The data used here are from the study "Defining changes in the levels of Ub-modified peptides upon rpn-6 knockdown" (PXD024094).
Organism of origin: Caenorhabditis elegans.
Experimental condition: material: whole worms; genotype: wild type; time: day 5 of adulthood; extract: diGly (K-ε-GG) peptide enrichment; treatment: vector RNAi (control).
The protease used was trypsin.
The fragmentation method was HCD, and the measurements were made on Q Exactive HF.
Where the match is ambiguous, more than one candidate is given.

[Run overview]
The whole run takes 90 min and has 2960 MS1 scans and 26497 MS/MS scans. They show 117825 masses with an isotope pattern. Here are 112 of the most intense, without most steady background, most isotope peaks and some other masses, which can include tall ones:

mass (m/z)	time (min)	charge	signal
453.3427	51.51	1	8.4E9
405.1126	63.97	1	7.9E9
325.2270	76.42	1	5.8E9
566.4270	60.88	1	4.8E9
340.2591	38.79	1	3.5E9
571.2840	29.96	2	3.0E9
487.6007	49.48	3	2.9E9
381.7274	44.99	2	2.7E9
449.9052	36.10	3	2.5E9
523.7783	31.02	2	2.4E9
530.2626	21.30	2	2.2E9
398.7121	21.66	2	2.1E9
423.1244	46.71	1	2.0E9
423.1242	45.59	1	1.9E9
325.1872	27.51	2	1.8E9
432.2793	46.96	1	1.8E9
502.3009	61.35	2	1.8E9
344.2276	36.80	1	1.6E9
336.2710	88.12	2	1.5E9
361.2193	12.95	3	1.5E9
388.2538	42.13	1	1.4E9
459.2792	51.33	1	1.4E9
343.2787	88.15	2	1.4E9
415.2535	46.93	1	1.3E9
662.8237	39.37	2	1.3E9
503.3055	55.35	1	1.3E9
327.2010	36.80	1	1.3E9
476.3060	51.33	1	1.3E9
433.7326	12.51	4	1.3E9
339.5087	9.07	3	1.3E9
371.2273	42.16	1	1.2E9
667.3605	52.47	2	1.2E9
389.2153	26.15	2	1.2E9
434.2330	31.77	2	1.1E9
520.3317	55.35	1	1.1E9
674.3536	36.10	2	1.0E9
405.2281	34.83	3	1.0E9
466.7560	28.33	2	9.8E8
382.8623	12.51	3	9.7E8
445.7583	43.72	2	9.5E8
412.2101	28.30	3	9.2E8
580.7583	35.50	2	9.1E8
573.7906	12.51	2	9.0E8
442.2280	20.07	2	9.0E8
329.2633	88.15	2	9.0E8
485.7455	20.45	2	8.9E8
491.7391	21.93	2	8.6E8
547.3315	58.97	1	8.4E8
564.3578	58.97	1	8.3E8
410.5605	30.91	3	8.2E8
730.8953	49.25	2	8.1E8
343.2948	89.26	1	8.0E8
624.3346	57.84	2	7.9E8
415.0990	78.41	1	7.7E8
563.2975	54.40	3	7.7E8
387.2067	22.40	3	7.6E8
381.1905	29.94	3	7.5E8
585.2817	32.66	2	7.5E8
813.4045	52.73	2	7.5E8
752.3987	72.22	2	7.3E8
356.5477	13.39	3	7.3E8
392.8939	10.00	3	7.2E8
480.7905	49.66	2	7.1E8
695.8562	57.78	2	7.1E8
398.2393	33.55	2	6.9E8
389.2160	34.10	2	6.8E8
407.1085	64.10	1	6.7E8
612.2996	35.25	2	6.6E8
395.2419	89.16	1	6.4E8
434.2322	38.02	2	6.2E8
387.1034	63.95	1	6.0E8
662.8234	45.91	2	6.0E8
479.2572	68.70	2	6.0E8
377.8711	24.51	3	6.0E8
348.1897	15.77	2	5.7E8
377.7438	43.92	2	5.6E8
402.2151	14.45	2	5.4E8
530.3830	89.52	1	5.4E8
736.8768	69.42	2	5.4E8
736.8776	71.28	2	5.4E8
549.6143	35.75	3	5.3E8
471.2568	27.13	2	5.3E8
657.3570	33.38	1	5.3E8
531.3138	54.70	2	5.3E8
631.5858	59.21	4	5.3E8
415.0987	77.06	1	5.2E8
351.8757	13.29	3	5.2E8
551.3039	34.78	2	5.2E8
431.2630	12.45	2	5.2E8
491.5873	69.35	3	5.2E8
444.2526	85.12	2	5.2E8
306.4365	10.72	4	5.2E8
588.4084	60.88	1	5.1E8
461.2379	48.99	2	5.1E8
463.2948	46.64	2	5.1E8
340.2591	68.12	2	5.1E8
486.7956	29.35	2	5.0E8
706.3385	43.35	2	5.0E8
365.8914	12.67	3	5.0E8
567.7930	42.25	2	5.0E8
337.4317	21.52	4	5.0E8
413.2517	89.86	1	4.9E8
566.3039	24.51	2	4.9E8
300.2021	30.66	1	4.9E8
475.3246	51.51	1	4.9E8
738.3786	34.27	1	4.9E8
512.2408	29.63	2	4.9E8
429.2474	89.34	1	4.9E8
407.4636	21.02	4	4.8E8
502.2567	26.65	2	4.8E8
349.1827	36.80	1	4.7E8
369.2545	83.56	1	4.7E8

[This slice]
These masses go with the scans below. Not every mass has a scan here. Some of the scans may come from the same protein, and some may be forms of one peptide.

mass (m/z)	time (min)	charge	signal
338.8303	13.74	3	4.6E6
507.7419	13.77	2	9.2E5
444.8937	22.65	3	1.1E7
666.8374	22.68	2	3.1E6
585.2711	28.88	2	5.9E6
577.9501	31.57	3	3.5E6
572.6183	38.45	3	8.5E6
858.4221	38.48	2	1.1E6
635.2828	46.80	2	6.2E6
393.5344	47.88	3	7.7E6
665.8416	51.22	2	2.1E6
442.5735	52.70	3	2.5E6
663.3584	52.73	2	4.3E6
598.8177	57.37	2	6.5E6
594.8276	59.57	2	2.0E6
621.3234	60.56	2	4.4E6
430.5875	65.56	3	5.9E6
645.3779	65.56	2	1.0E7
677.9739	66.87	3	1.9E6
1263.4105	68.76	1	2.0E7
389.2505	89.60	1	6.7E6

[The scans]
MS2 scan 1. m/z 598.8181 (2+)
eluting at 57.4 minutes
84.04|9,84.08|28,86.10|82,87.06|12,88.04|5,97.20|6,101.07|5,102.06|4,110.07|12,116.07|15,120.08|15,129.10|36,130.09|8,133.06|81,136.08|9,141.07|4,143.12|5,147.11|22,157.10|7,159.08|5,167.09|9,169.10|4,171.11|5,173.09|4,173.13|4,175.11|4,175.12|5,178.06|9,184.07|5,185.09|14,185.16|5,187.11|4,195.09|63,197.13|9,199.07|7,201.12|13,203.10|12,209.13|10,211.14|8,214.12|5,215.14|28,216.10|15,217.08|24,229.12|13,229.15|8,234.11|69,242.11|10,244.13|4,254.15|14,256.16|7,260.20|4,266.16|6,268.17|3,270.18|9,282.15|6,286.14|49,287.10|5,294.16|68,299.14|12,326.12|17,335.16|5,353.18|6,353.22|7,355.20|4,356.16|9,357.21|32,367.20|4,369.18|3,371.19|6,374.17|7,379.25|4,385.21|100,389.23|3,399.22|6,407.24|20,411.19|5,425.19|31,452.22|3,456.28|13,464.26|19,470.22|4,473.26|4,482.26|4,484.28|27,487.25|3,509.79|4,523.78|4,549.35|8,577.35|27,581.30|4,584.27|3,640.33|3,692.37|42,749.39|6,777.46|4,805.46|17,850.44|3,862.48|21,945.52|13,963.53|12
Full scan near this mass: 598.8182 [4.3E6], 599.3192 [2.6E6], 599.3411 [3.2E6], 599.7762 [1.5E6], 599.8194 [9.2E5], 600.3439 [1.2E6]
Ions assigned:
ion	m/z
L/I immonium	86.10
N immonium	87.06
D immonium	88.04
H immonium	110.07
y1	133.06
GT-18 internal	141.07
IG-28 internal	143.12
GT internal	159.08
a2	167.09
IG internal	171.11
TT-28 internal	175.11
TT-18 internal	185.09
b2	195.09
ID-28 internal	201.12
TT internal	203.10
y2-18	216.10
y2-17	217.08
ID internal	229.12
y2	234.11
a3	266.16
VIG internal	270.18
GID internal	286.14
b3	294.16
y3	335.16
y4-18	374.17
a4	379.25
b4-18	389.23
IGID internal	399.22
b4	407.24
b5	464.26
b10-18^2+	473.26
b10^2+	482.26
y5-18	487.25
b11-18^2+	523.78
a6	549.35
b6	577.35
b7	692.37
a8	777.46
b8	805.46
b9	862.48
b10-18	945.52
b10	963.53
Proposed sequence: GHVIGIDLGTTN
Match confidence: 0.99
From: Heat shock protein hsp-6 (hsp-6, P11141)

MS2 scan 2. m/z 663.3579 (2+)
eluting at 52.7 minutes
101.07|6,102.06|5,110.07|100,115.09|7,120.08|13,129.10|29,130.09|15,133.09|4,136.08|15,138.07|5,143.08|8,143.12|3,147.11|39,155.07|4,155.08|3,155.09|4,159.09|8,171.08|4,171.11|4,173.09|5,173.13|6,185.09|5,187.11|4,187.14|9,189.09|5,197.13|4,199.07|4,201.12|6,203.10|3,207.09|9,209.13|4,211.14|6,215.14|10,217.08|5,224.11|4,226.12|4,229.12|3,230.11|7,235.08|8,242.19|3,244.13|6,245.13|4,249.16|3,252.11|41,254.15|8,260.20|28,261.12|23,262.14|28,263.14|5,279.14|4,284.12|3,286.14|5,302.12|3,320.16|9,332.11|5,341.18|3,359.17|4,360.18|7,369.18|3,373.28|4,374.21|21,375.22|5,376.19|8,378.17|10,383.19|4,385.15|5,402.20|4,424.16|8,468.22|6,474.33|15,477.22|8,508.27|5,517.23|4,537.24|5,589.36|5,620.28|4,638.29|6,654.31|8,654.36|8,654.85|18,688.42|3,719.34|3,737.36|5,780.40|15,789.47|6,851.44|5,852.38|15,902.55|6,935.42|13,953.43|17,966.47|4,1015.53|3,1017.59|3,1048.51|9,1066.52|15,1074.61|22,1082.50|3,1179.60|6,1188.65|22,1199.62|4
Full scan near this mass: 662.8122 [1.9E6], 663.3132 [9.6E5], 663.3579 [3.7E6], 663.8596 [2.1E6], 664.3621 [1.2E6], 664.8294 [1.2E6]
Ions assigned:
ion	m/z
H immonium	110.07
y1-18	129.10
y1-17	130.09
y1	147.11
TV-28 internal	173.13
LT-28 internal	187.14
DT-28 internal	189.09
LT-18 internal	197.13
DT-18 internal	199.07
TV internal	201.12
LT internal	215.14
DT internal	217.08
a2	224.11
DL internal	229.12
b2-17	235.08
y2-18	242.19
b2	252.11
y2	260.20
GDL internal	286.14
b7-18^2+	360.18
b7^2+	369.18
y3	373.28
b4	424.16
b9-18^2+	468.22
y4	474.33
b9^2+	477.22
b5	537.24
y5	589.36
b6-18	620.28
b6	638.29
precursor-18^2+	654.36
precursor-17^2+	654.85
y6	688.42
b7-18	719.34
b7	737.36
y7	789.47
b8	852.38
y8	902.55
b9-18	935.42
b9	953.43
y9	1017.59
b10-18	1048.51
b10	1066.52
y10	1074.61
b11	1179.60
y11	1188.65
Proposed sequence: HNGDLTVDTIIK
Match confidence: 0.99
From: Large ribosomal subunit protein uL11 (rpl-12, P61866)

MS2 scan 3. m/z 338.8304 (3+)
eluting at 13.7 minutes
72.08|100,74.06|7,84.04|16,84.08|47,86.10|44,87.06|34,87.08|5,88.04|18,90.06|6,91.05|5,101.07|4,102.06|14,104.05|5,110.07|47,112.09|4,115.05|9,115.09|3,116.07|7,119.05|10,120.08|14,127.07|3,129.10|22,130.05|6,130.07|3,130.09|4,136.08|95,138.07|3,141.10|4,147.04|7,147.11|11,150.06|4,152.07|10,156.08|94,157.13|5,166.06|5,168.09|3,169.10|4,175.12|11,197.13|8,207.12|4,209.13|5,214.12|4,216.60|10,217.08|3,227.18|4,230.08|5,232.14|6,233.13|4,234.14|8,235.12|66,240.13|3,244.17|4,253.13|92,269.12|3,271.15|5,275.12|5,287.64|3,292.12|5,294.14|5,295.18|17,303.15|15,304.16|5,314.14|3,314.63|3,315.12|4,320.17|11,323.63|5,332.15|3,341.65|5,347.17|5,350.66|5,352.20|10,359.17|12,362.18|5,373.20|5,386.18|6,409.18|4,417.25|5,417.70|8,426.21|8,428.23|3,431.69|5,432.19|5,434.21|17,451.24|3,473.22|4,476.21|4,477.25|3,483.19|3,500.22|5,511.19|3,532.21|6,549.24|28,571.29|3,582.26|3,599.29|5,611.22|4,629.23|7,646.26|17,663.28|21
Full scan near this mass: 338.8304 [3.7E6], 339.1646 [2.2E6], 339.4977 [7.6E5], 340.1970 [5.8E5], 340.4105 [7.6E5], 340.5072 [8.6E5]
Ions assigned:
ion	m/z
V immonium	72.08
N immonium	87.06
D immonium	88.04
H immonium	110.07
R-17 immonium	112.09
y2^2+	127.07
Y immonium	136.08
y1-18	138.07
y1	156.08
VP internal	197.13
NV internal	214.12
ND internal	230.08
y2-18	235.12
y2	253.13
RN internal	271.15
b4^2+	275.12
b2-17	303.15
b2	320.17
b5-17^2+	323.63
b5^2+	332.15
y3	352.20
RND internal	386.18
y7-17^2+	417.70
y7^2+	426.21
b3	434.21
RNDN internal	500.22
b4-17	532.21
b4	549.24
b5-17	646.26
b5	663.28
Proposed sequence: YRNDNVPH
Match confidence: 0.99
From: Cytochrome b-c1 complex subunit 1, mitochondrial (ucr-1, P98080)

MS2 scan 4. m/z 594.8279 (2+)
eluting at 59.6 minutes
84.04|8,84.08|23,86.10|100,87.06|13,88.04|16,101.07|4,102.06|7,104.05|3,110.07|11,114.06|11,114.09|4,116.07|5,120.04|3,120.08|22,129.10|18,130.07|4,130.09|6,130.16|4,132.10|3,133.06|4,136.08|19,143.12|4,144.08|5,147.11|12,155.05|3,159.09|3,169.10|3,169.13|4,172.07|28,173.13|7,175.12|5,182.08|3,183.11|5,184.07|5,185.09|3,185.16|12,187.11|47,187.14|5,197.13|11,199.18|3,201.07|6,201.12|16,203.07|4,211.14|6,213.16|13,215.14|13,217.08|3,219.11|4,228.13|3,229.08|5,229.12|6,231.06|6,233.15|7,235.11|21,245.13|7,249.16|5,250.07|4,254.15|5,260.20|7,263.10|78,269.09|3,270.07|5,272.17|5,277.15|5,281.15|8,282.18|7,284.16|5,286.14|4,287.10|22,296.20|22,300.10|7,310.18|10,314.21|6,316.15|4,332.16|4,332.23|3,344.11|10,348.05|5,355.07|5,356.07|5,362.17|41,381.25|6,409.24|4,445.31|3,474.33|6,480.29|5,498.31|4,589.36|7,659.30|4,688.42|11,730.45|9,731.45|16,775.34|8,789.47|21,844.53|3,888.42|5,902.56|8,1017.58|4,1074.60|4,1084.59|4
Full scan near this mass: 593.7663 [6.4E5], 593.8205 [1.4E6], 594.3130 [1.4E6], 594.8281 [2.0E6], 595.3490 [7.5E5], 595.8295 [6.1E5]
Against scan 2, the neutral mass is about 137.06 Da lighter. Shared peaks include that scan's y2, y4, y5, y6, y7, y8, y9 and y10. Shifted by that mass: that scan's b4 to 287.10 (b3 here).
Ions assigned:
ion	m/z
K-17 immonium	84.08
L/I immonium	86.10
a1	87.06
D immonium	88.04
y1-18	129.10
y1-17	130.09
a2	144.08
y1	147.11
b2-17	155.05
b2	172.07
y2	260.20
b3-18	269.09
b3-17	270.07
GDL internal	286.14
b3	287.10
LTV-18 internal	296.20
LTV internal	314.21
TVD internal	316.15
y4	474.33
y5	589.36
y6	688.42
y7	789.47
y8	902.56
y9	1017.58
y10	1074.60
Proposed sequence: NGDLTVDTIIK
Match confidence: 0.99
From: Large ribosomal subunit protein uL11 (rpl-12, P61866)

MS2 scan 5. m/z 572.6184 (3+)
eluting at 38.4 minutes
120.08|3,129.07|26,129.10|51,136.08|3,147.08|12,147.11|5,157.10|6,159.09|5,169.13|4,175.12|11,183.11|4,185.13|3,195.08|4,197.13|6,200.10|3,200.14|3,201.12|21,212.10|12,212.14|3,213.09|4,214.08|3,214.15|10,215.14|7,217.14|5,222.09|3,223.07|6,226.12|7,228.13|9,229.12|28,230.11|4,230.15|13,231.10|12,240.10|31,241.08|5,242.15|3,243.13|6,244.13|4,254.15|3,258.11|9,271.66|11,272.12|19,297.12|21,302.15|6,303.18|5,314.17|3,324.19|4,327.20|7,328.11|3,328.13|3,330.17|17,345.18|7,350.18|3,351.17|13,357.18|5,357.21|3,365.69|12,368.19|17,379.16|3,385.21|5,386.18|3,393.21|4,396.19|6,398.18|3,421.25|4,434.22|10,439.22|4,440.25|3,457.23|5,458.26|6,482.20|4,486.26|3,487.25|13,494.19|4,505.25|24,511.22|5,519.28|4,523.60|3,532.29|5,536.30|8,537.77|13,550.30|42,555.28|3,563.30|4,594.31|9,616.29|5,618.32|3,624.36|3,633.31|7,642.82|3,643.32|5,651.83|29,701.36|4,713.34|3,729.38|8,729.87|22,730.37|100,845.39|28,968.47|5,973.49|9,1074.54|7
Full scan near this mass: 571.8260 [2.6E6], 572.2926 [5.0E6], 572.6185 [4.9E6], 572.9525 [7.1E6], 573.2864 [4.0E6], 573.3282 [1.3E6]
Ions assigned:
ion	m/z
GV-28 internal	129.10
GV internal	157.10
y1	175.12
LT-18 internal	197.13
QA internal	200.10
DL-28 internal	201.12
TK-18 internal	212.14
DP internal	213.09
LT internal	215.14
PQ internal	226.12
DL internal	229.12
a2	230.11
TK internal	230.15
b2-18	240.10
b2-17	241.08
KD internal	244.13
b2	258.11
GVD internal	272.12
b3-18	297.12
y2	303.18
DLT internal	330.17
TKD internal	345.18
y6-17^2+	357.18
y6^2+	365.69
GVDL internal	385.21
b4-18	396.19
y3	434.22
DLTK internal	458.26
y8^2+	487.25
y4	505.25
b5-18	511.22
y9^2+	537.77
y10^2+	594.31
y5-17	616.29
y5	633.31
y11-18^2+	642.82
y11-17^2+	643.32
y11^2+	651.83
y12^2+	701.36
y6-17	713.34
y13^2+	729.87
y6	730.37
y7	845.39
b9-18	968.47
y8	973.49
y9	1074.54
Proposed sequence: EQGVDLTKDPQAMQR
Match confidence: 0.99
From: Heat shock protein hsp-6 (hsp-6, P11141)

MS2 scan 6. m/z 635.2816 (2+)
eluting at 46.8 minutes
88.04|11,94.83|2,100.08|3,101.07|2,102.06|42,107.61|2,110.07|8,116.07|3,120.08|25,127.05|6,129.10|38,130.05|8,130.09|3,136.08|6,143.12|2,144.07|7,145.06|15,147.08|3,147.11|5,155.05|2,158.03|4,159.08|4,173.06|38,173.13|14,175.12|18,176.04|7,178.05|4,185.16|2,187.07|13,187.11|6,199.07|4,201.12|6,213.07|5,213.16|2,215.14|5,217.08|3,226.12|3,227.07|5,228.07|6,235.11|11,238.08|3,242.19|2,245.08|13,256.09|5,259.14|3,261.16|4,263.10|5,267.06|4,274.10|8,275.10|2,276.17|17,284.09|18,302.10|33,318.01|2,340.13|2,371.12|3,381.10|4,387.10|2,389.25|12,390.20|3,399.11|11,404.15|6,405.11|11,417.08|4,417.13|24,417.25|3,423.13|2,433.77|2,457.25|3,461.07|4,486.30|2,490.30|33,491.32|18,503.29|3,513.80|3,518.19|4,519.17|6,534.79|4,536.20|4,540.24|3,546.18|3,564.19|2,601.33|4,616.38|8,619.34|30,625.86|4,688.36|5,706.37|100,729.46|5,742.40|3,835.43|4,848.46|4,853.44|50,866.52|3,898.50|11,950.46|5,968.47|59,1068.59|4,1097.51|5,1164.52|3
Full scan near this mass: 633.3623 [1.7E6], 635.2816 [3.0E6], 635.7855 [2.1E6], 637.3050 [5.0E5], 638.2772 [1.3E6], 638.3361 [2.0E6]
Ions assigned:
ion	m/z
a1	88.04
E immonium	102.06
F immonium	120.08
a2	145.06
b2-18	155.05
GE-28 internal	159.08
b2	173.06
y1	175.12
GE internal	187.07
SE-18 internal	199.07
TL internal	215.14
SE internal	217.08
ED-18 internal	227.07
FS internal	235.11
ED internal	245.08
y2-17	259.14
DF internal	263.10
a3	274.10
y2	276.17
b3-18	284.09
b3	302.10
y3	389.25
b4-18	399.11
b4	417.13
y4	490.30
a5	536.20
b5-18	546.18
b5	564.19
y5-18	601.33
y5	619.34
y6-18	688.36
y6	706.37
y7-18	835.43
y7	853.44
y8-18	950.46
y8	968.47
y9	1097.51
Proposed sequence: DGEDFSETLTR
Match confidence: 0.99
From: Heat shock 70 kDa protein C (hsp-3, P27420) (or a close relative)

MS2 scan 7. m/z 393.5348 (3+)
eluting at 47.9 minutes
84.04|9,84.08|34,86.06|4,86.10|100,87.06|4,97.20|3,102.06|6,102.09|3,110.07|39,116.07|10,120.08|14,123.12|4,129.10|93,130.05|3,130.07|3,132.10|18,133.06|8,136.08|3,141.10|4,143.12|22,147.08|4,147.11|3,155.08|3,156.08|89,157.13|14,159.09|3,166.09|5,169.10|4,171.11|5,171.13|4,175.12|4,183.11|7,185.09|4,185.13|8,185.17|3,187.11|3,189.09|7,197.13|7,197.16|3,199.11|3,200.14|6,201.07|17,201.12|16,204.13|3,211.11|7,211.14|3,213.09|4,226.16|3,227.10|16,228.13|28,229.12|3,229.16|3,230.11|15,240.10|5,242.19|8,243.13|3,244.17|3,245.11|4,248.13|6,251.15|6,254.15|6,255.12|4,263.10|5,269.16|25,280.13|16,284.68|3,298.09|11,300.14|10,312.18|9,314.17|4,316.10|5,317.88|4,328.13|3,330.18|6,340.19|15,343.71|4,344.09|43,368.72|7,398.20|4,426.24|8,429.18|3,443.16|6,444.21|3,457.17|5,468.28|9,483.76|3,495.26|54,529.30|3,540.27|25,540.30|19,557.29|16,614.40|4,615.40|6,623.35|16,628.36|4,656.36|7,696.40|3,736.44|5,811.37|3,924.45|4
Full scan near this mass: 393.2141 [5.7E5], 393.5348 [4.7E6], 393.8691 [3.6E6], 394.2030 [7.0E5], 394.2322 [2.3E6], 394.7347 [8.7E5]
Ions assigned:
ion	m/z
Q-17 immonium	84.04
K-17 immonium	84.08
L/I immonium	86.10
y1-18	129.10
Y immonium	136.08
y1	147.11
y4^2+	248.13
y5^2+	312.18
a2	316.10
b2	344.09
y6^2+	368.72
b3	443.16
y4	495.26
y5	623.35
y6	736.44
Proposed sequence: DC[Nethylmaleimide]VLKYGQK
Match confidence: 0.55
Competing matches: another sequence or form, 0.45
From: F-box domain-containing protein (fbxa-143, Q2XMY7), if the peptide is right

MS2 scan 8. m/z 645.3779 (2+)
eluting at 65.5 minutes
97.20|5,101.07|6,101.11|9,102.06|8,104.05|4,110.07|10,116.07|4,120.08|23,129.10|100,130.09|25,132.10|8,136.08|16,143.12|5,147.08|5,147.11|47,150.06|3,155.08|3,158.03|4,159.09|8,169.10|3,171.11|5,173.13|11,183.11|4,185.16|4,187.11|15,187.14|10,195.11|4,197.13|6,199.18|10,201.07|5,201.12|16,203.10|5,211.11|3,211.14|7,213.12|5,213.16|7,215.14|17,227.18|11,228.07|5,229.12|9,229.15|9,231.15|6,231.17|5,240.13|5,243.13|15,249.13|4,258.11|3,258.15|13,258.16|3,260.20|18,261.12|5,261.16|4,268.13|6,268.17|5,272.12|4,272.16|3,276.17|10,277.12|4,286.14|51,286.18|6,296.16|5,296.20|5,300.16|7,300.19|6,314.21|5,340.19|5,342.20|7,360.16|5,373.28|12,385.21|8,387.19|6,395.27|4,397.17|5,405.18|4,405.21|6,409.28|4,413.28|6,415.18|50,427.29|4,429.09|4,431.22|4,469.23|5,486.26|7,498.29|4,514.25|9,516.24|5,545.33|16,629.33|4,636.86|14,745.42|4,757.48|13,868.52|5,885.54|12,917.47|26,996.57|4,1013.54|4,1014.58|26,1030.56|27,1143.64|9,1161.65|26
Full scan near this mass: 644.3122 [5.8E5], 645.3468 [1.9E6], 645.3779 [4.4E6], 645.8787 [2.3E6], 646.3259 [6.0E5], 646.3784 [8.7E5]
Ions assigned:
ion	m/z
Q immonium	101.07
a1	101.11
E immonium	102.06
F immonium	120.08
y1-18	129.10
y1-17	130.09
y1	147.11
b2-18	258.16
y2	260.20
VGD internal	272.12
b2	276.17
GDL internal	286.14
DLI internal	342.20
y3	373.28
IVGD internal	385.21
FEQ internal	405.18
b3	405.21
b4-17	516.24
y5	545.33
b5-17	629.33
precursor-17^2+	636.86
b6	745.42
y7	757.48
y8-17	868.52
y8	885.54
b8	917.47
y9-18	996.57
b9-17	1013.54
y9	1014.58
b9	1030.56
b10	1143.64
y10	1161.65
Proposed sequence: KFEQIVGDLIK
Match confidence: 0.99
From: Heat shock protein hsp-6 (hsp-6, P11141)

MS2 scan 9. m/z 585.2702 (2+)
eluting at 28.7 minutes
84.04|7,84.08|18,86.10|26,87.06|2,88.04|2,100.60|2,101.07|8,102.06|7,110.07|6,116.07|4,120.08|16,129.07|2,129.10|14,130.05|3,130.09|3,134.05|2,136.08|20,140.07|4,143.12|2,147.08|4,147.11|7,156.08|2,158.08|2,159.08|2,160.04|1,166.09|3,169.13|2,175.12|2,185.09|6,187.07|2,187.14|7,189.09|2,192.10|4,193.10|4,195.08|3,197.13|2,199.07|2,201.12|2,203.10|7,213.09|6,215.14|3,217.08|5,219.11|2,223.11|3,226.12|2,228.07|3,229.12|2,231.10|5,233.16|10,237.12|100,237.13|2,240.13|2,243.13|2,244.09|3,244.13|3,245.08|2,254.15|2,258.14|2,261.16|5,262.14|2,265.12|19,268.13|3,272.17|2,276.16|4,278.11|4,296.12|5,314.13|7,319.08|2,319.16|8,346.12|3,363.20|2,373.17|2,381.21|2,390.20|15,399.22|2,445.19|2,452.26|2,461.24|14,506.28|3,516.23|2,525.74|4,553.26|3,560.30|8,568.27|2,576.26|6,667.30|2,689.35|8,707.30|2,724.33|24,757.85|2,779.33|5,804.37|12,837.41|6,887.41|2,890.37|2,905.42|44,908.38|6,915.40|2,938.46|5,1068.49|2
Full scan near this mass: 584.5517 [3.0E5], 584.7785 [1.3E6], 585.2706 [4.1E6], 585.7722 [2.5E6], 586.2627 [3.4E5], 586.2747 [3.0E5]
Ions assigned:
ion	m/z
E-18 immonium	84.04
K-17 immonium	84.08
D immonium	88.04
AG-28 internal	101.07
E immonium	102.06
AG internal	129.07
y1-18	129.10
y1-17	130.09
Y immonium	136.08
y1	147.11
TD-28 internal	189.09
TD-18 internal	199.07
EV-28 internal	201.12
TD internal	217.08
EV internal	229.12
a2	237.12
AGD internal	244.09
y2-18	244.13
DE internal	245.08
y2	262.14
b2	265.12
y3	319.16
TDE internal	346.12
y4-17	373.17
y4	390.20
TDEV internal	445.19
y5	461.24
y10-18^2+	525.74
y6	560.30
precursor-18^2+	576.26
y7	689.35
y8	804.37
y9-18	887.41
y9	905.42
y10	1068.49
Proposed sequence: TYTDEVAAGDK
Match confidence: 0.99
From: VWFA domain-containing protein (CELE_T19D12.4, O76836)

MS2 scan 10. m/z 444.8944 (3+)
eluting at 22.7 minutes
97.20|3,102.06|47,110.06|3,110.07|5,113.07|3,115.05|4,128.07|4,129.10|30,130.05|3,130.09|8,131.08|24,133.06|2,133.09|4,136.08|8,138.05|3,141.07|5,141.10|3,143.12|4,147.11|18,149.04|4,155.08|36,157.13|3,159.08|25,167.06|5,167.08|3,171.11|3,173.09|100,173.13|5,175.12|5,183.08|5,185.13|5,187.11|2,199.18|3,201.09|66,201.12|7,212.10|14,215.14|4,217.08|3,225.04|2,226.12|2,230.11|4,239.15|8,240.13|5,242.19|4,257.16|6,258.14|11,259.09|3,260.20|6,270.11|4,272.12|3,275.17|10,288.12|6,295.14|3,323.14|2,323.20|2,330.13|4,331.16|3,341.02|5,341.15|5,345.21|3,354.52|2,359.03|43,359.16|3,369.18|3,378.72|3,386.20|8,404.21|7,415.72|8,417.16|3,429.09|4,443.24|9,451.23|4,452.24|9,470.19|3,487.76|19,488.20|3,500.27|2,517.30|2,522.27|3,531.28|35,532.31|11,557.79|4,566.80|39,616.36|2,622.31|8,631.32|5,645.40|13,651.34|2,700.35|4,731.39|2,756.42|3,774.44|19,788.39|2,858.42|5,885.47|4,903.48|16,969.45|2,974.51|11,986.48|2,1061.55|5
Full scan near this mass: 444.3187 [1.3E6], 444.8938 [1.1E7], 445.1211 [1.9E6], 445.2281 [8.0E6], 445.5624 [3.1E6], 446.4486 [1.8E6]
Ions assigned:
ion	m/z
E immonium	102.06
y1-18	129.10
y1-17	130.09
AS-28 internal	131.08
AS-18 internal	141.07
y1	147.11
AS internal	159.08
a2	173.09
b2-18	183.08
b2	201.09
ASA-18 internal	212.10
ASA internal	230.11
LK internal	242.19
y2-18	257.16
y2-17	258.14
EE internal	259.09
EAS-18 internal	270.11
b3	272.12
y2	275.17
EAS internal	288.12
y5^2+	323.20
AEE internal	330.13
a4	331.16
b4-18	341.15
y9^3+	354.52
b4	359.16
y6-18^2+	378.72
y3-18	386.20
y3	404.21
SAEE internal	417.16
y7-18^2+	443.24
y7^2+	452.24
y8^2+	487.76
EELK internal	500.27
y9-18^2+	522.27
y9^2+	531.28
y4	532.31
y10-18^2+	557.79
y10^2+	566.80
y11-18^2+	622.31
y11^2+	631.32
y5	645.40
y6-18	756.42
y6	774.44
y7-18	885.47
y7	903.48
y8	974.51
y9	1061.55
Proposed sequence: AEASAEELKEQK
Match confidence: 0.99
From: Heat shock 70 kDa protein C (hsp-3, P27420)

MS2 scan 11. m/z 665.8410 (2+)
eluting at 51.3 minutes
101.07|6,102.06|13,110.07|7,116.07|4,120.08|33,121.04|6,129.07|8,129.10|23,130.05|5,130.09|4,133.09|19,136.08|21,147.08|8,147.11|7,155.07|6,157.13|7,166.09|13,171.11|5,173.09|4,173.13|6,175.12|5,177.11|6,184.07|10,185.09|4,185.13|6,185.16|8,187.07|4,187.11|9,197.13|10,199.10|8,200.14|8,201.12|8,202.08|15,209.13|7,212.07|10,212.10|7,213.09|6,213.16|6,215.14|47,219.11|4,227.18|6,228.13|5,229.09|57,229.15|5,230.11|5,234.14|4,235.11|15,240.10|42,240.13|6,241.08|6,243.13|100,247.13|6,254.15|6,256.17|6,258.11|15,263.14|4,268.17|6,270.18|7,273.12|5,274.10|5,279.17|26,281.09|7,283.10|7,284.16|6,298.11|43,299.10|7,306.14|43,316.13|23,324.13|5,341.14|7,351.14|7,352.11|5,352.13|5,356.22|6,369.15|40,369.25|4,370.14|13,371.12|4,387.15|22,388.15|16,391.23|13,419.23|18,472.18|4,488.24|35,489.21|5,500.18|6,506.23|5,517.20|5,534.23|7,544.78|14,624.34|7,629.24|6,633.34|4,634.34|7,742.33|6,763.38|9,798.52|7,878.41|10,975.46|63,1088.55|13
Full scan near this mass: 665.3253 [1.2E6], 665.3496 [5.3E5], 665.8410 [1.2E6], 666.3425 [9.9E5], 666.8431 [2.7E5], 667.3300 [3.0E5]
Ions assigned:
ion	m/z
E immonium	102.06
y1-18	129.10
y1-17	130.09
y1	147.11
a2	215.14
y2	234.14
b2	243.13
b3	356.22
y9^2+	488.24
y10^2+	544.78
PDEGTE internal	629.24
y6	634.34
y7	763.38
y8	878.41
y9	975.46
y10	1088.55
Proposed sequence: IELPDEGTEISK
Match confidence: 0.99
From: Glycine cleavage system H protein (gcsh-2, Q20634)

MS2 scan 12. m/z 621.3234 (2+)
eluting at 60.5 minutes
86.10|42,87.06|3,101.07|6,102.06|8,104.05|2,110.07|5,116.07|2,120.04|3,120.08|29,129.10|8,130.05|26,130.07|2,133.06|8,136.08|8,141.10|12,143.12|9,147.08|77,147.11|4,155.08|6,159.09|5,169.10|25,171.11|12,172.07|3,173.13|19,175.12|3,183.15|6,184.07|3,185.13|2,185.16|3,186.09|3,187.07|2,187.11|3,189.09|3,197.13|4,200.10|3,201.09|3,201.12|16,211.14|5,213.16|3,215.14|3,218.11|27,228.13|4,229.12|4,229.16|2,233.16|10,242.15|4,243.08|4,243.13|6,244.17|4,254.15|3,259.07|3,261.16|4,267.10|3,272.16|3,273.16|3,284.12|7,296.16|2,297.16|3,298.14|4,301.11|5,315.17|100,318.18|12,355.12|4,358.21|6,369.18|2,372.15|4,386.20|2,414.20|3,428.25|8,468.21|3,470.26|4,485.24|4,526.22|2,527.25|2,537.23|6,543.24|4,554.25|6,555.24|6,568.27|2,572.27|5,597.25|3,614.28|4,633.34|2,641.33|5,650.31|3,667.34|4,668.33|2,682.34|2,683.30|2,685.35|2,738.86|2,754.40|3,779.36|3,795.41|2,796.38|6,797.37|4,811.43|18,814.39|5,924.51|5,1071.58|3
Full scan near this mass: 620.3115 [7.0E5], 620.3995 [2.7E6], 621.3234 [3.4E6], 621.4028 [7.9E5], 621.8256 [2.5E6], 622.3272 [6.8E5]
Ions assigned:
ion	m/z
L/I immonium	86.10
N immonium	87.06
Q immonium	101.07
E immonium	102.06
y1-17	130.05
PA-28 internal	141.10
y1	147.08
PA internal	169.10
NG internal	172.07
a2	173.13
IP-28 internal	183.15
IA internal	185.13
AN internal	186.09
GE internal	187.07
y2-18	200.10
y2-17	201.09
b2	201.12
IP internal	211.14
EI-28 internal	215.14
y2	218.11
EI internal	243.13
a3	244.17
b3-18	254.15
b3	272.16
y3-18	297.16
y3-17	298.14
NGE internal	301.11
y3	315.17
a4	358.21
b4-17	369.18
ANGE internal	372.15
b4	386.20
NGEI internal	414.20
y4	428.25
b6-18	554.25
b6-17	555.24
b6	572.27
b7-18	667.34
b7-17	668.33
b7	685.35
b8-18	796.38
b8-17	797.37
b8	814.39
Proposed sequence: SIANGEIEIPAQ
Match confidence: 0.99
From: Large ribosomal subunit protein uL11 (rpl-12, P61866)

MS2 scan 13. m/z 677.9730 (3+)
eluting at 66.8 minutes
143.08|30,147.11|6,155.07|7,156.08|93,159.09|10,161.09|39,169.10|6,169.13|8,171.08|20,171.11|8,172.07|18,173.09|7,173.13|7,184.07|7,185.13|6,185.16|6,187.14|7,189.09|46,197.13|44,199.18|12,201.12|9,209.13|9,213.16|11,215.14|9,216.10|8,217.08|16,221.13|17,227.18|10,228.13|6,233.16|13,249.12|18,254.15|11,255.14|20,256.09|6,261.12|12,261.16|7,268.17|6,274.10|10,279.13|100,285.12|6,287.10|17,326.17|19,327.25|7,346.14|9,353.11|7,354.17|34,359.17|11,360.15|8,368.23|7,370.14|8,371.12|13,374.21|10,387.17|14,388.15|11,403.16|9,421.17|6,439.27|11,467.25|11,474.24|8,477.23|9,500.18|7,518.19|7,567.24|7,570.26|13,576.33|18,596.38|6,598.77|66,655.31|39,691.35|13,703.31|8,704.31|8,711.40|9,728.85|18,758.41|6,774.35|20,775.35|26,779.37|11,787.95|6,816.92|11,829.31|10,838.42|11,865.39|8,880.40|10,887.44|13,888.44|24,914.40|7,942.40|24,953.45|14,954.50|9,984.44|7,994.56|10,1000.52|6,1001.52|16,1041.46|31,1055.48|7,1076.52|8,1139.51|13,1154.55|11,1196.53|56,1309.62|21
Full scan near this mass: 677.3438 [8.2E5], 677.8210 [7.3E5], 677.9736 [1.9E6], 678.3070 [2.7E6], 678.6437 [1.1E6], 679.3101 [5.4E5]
Ions assigned:
ion	m/z
y1	156.08
a2	161.09
b2-18	171.08
b2	189.09
LGG internal	228.13
y2	255.14
GDT-18 internal	256.09
GDT internal	274.10
b3-18	285.12
NGD internal	287.10
b4	360.15
y3	368.23
TNGD internal	388.15
GDTF internal	421.17
y4	439.27
y8^2+	477.23
y10^2+	570.26
y5	576.33
y11^2+	598.77
y12^2+	655.31
y6	691.35
y13^2+	728.85
y14^2+	779.37
y7	838.42
y16^2+	865.39
y8	953.45
y10	1139.51
y11	1196.53
y12	1309.62
Proposed sequence: STNGDTFLGGEDFDHALVH
Match confidence: 0.99
From: Heat shock protein hsp-6 (hsp-6, P11141)

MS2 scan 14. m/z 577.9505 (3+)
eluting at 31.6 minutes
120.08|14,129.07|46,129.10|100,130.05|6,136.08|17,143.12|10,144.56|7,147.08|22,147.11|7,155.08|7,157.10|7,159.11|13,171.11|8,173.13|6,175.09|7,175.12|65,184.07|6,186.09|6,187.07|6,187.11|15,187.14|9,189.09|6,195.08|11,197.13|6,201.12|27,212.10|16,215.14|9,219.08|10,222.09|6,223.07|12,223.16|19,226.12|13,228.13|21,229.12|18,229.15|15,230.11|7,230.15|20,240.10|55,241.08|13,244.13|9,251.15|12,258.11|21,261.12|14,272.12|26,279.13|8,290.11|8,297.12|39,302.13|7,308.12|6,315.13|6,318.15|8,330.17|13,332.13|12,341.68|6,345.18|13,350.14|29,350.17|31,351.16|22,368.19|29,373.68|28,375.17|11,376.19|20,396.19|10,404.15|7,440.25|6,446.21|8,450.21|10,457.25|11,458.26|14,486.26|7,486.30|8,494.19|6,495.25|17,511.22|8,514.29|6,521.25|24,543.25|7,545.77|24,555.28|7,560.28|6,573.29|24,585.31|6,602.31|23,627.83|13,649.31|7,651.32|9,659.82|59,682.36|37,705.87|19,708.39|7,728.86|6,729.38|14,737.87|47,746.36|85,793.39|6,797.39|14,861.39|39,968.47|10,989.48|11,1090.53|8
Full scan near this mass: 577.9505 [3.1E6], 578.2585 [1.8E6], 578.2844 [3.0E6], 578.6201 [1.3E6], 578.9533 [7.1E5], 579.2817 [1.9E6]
Compared with scan 5, this peptide measures about 16.00 Da heavier. Recurring here: scan 5's b2 and y1. Moved by the same mass, divided by the ion's charge: scan 5's y3 to 450.21, y4 to 521.25, y5 to 649.31, y6 to 746.36, y6^2+ to 373.68.
Ions assigned:
ion	m/z
y1	175.12
a2	230.11
b2-18	240.10
b2-17	241.08
b2	258.11
GVD internal	272.12
b3-18	297.12
b3	315.13
DLT internal	330.17
y6-64^2+	341.68
TKD internal	345.18
y6^2+	373.68
b4-18	396.19
y3	450.21
y4-64	457.25
DLTK internal	458.26
y8^2+	495.25
b5-18	511.22
y4	521.25
y9^2+	545.77
y5-64	585.31
y10^2+	602.31
y11-64^2+	627.83
y5	649.31
y11-17^2+	651.32
y11^2+	659.82
y6-64	682.36
y13-64^2+	705.87
y13-18^2+	728.86
y13^2+	737.87
y6	746.36
y14-17^2+	793.39
y7-64	797.39
y7	861.39
b9-18	968.47
y8	989.48
y9	1090.53
Proposed sequence: EQGVDLTKDPQAM[Oxidation]QR
Match confidence: 0.99
From: Heat shock protein hsp-6 (hsp-6, P11141)

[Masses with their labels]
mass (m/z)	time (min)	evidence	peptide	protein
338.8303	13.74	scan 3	YRNDNVPH	ucr-1
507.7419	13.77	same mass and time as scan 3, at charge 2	YRNDNVPH	ucr-1
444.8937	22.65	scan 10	AEASAEELKEQK	hsp-3
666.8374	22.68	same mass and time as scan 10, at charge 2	AEASAEELKEQK	hsp-3
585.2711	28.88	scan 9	TYTDEVAAGDK	VWFA domain-containing protein (O76836)
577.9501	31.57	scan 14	EQGVDLTKDPQAM[Oxidation]QR	hsp-6
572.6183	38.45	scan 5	EQGVDLTKDPQAMQR	hsp-6
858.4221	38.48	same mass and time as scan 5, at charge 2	EQGVDLTKDPQAMQR	hsp-6
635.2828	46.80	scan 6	DGEDFSETLTR	hsp-3 (or a close relative)
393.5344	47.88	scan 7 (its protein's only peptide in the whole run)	DC[Nethylmaleimide]VLKYGQK (uncertain)	fbxa-143, if the peptide is right (rests on one peptide)
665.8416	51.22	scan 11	IELPDEGTEISK	gcsh-2
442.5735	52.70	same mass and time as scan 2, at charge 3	HNGDLTVDTIIK	rpl-12
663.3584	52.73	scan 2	HNGDLTVDTIIK	rpl-12
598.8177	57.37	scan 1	GHVIGIDLGTTN	hsp-6
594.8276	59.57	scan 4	NGDLTVDTIIK	rpl-12
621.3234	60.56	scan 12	SIANGEIEIPAQ	rpl-12
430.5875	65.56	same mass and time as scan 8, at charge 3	KFEQIVGDLIK	hsp-6
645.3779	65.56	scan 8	KFEQIVGDLIK	hsp-6
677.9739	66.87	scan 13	STNGDTFLGGEDFDHALVH	hsp-6
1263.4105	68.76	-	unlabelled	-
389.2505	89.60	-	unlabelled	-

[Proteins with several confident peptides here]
- Scans 1, 5, 8, 13 and 14: 4 peptides of Heat shock protein hsp-6 (hsp-6, P11141). These scans cover residues 31-42, 245-263, 272-286 and 329-339 of its 657 residues.
- Scans 2, 4 and 12: 3 peptides of Large ribosomal subunit protein uL11 (rpl-12, P61866). These scans cover residues 100-111 and 154-165 of its 165 residues.
- Scans 6 and 10: 2 peptides of Heat shock 70 kDa protein C (hsp-3, P27420). These scans cover residues 319-329 and 614-625 of its 661 residues. 1 of the peptides could also come from a close relative.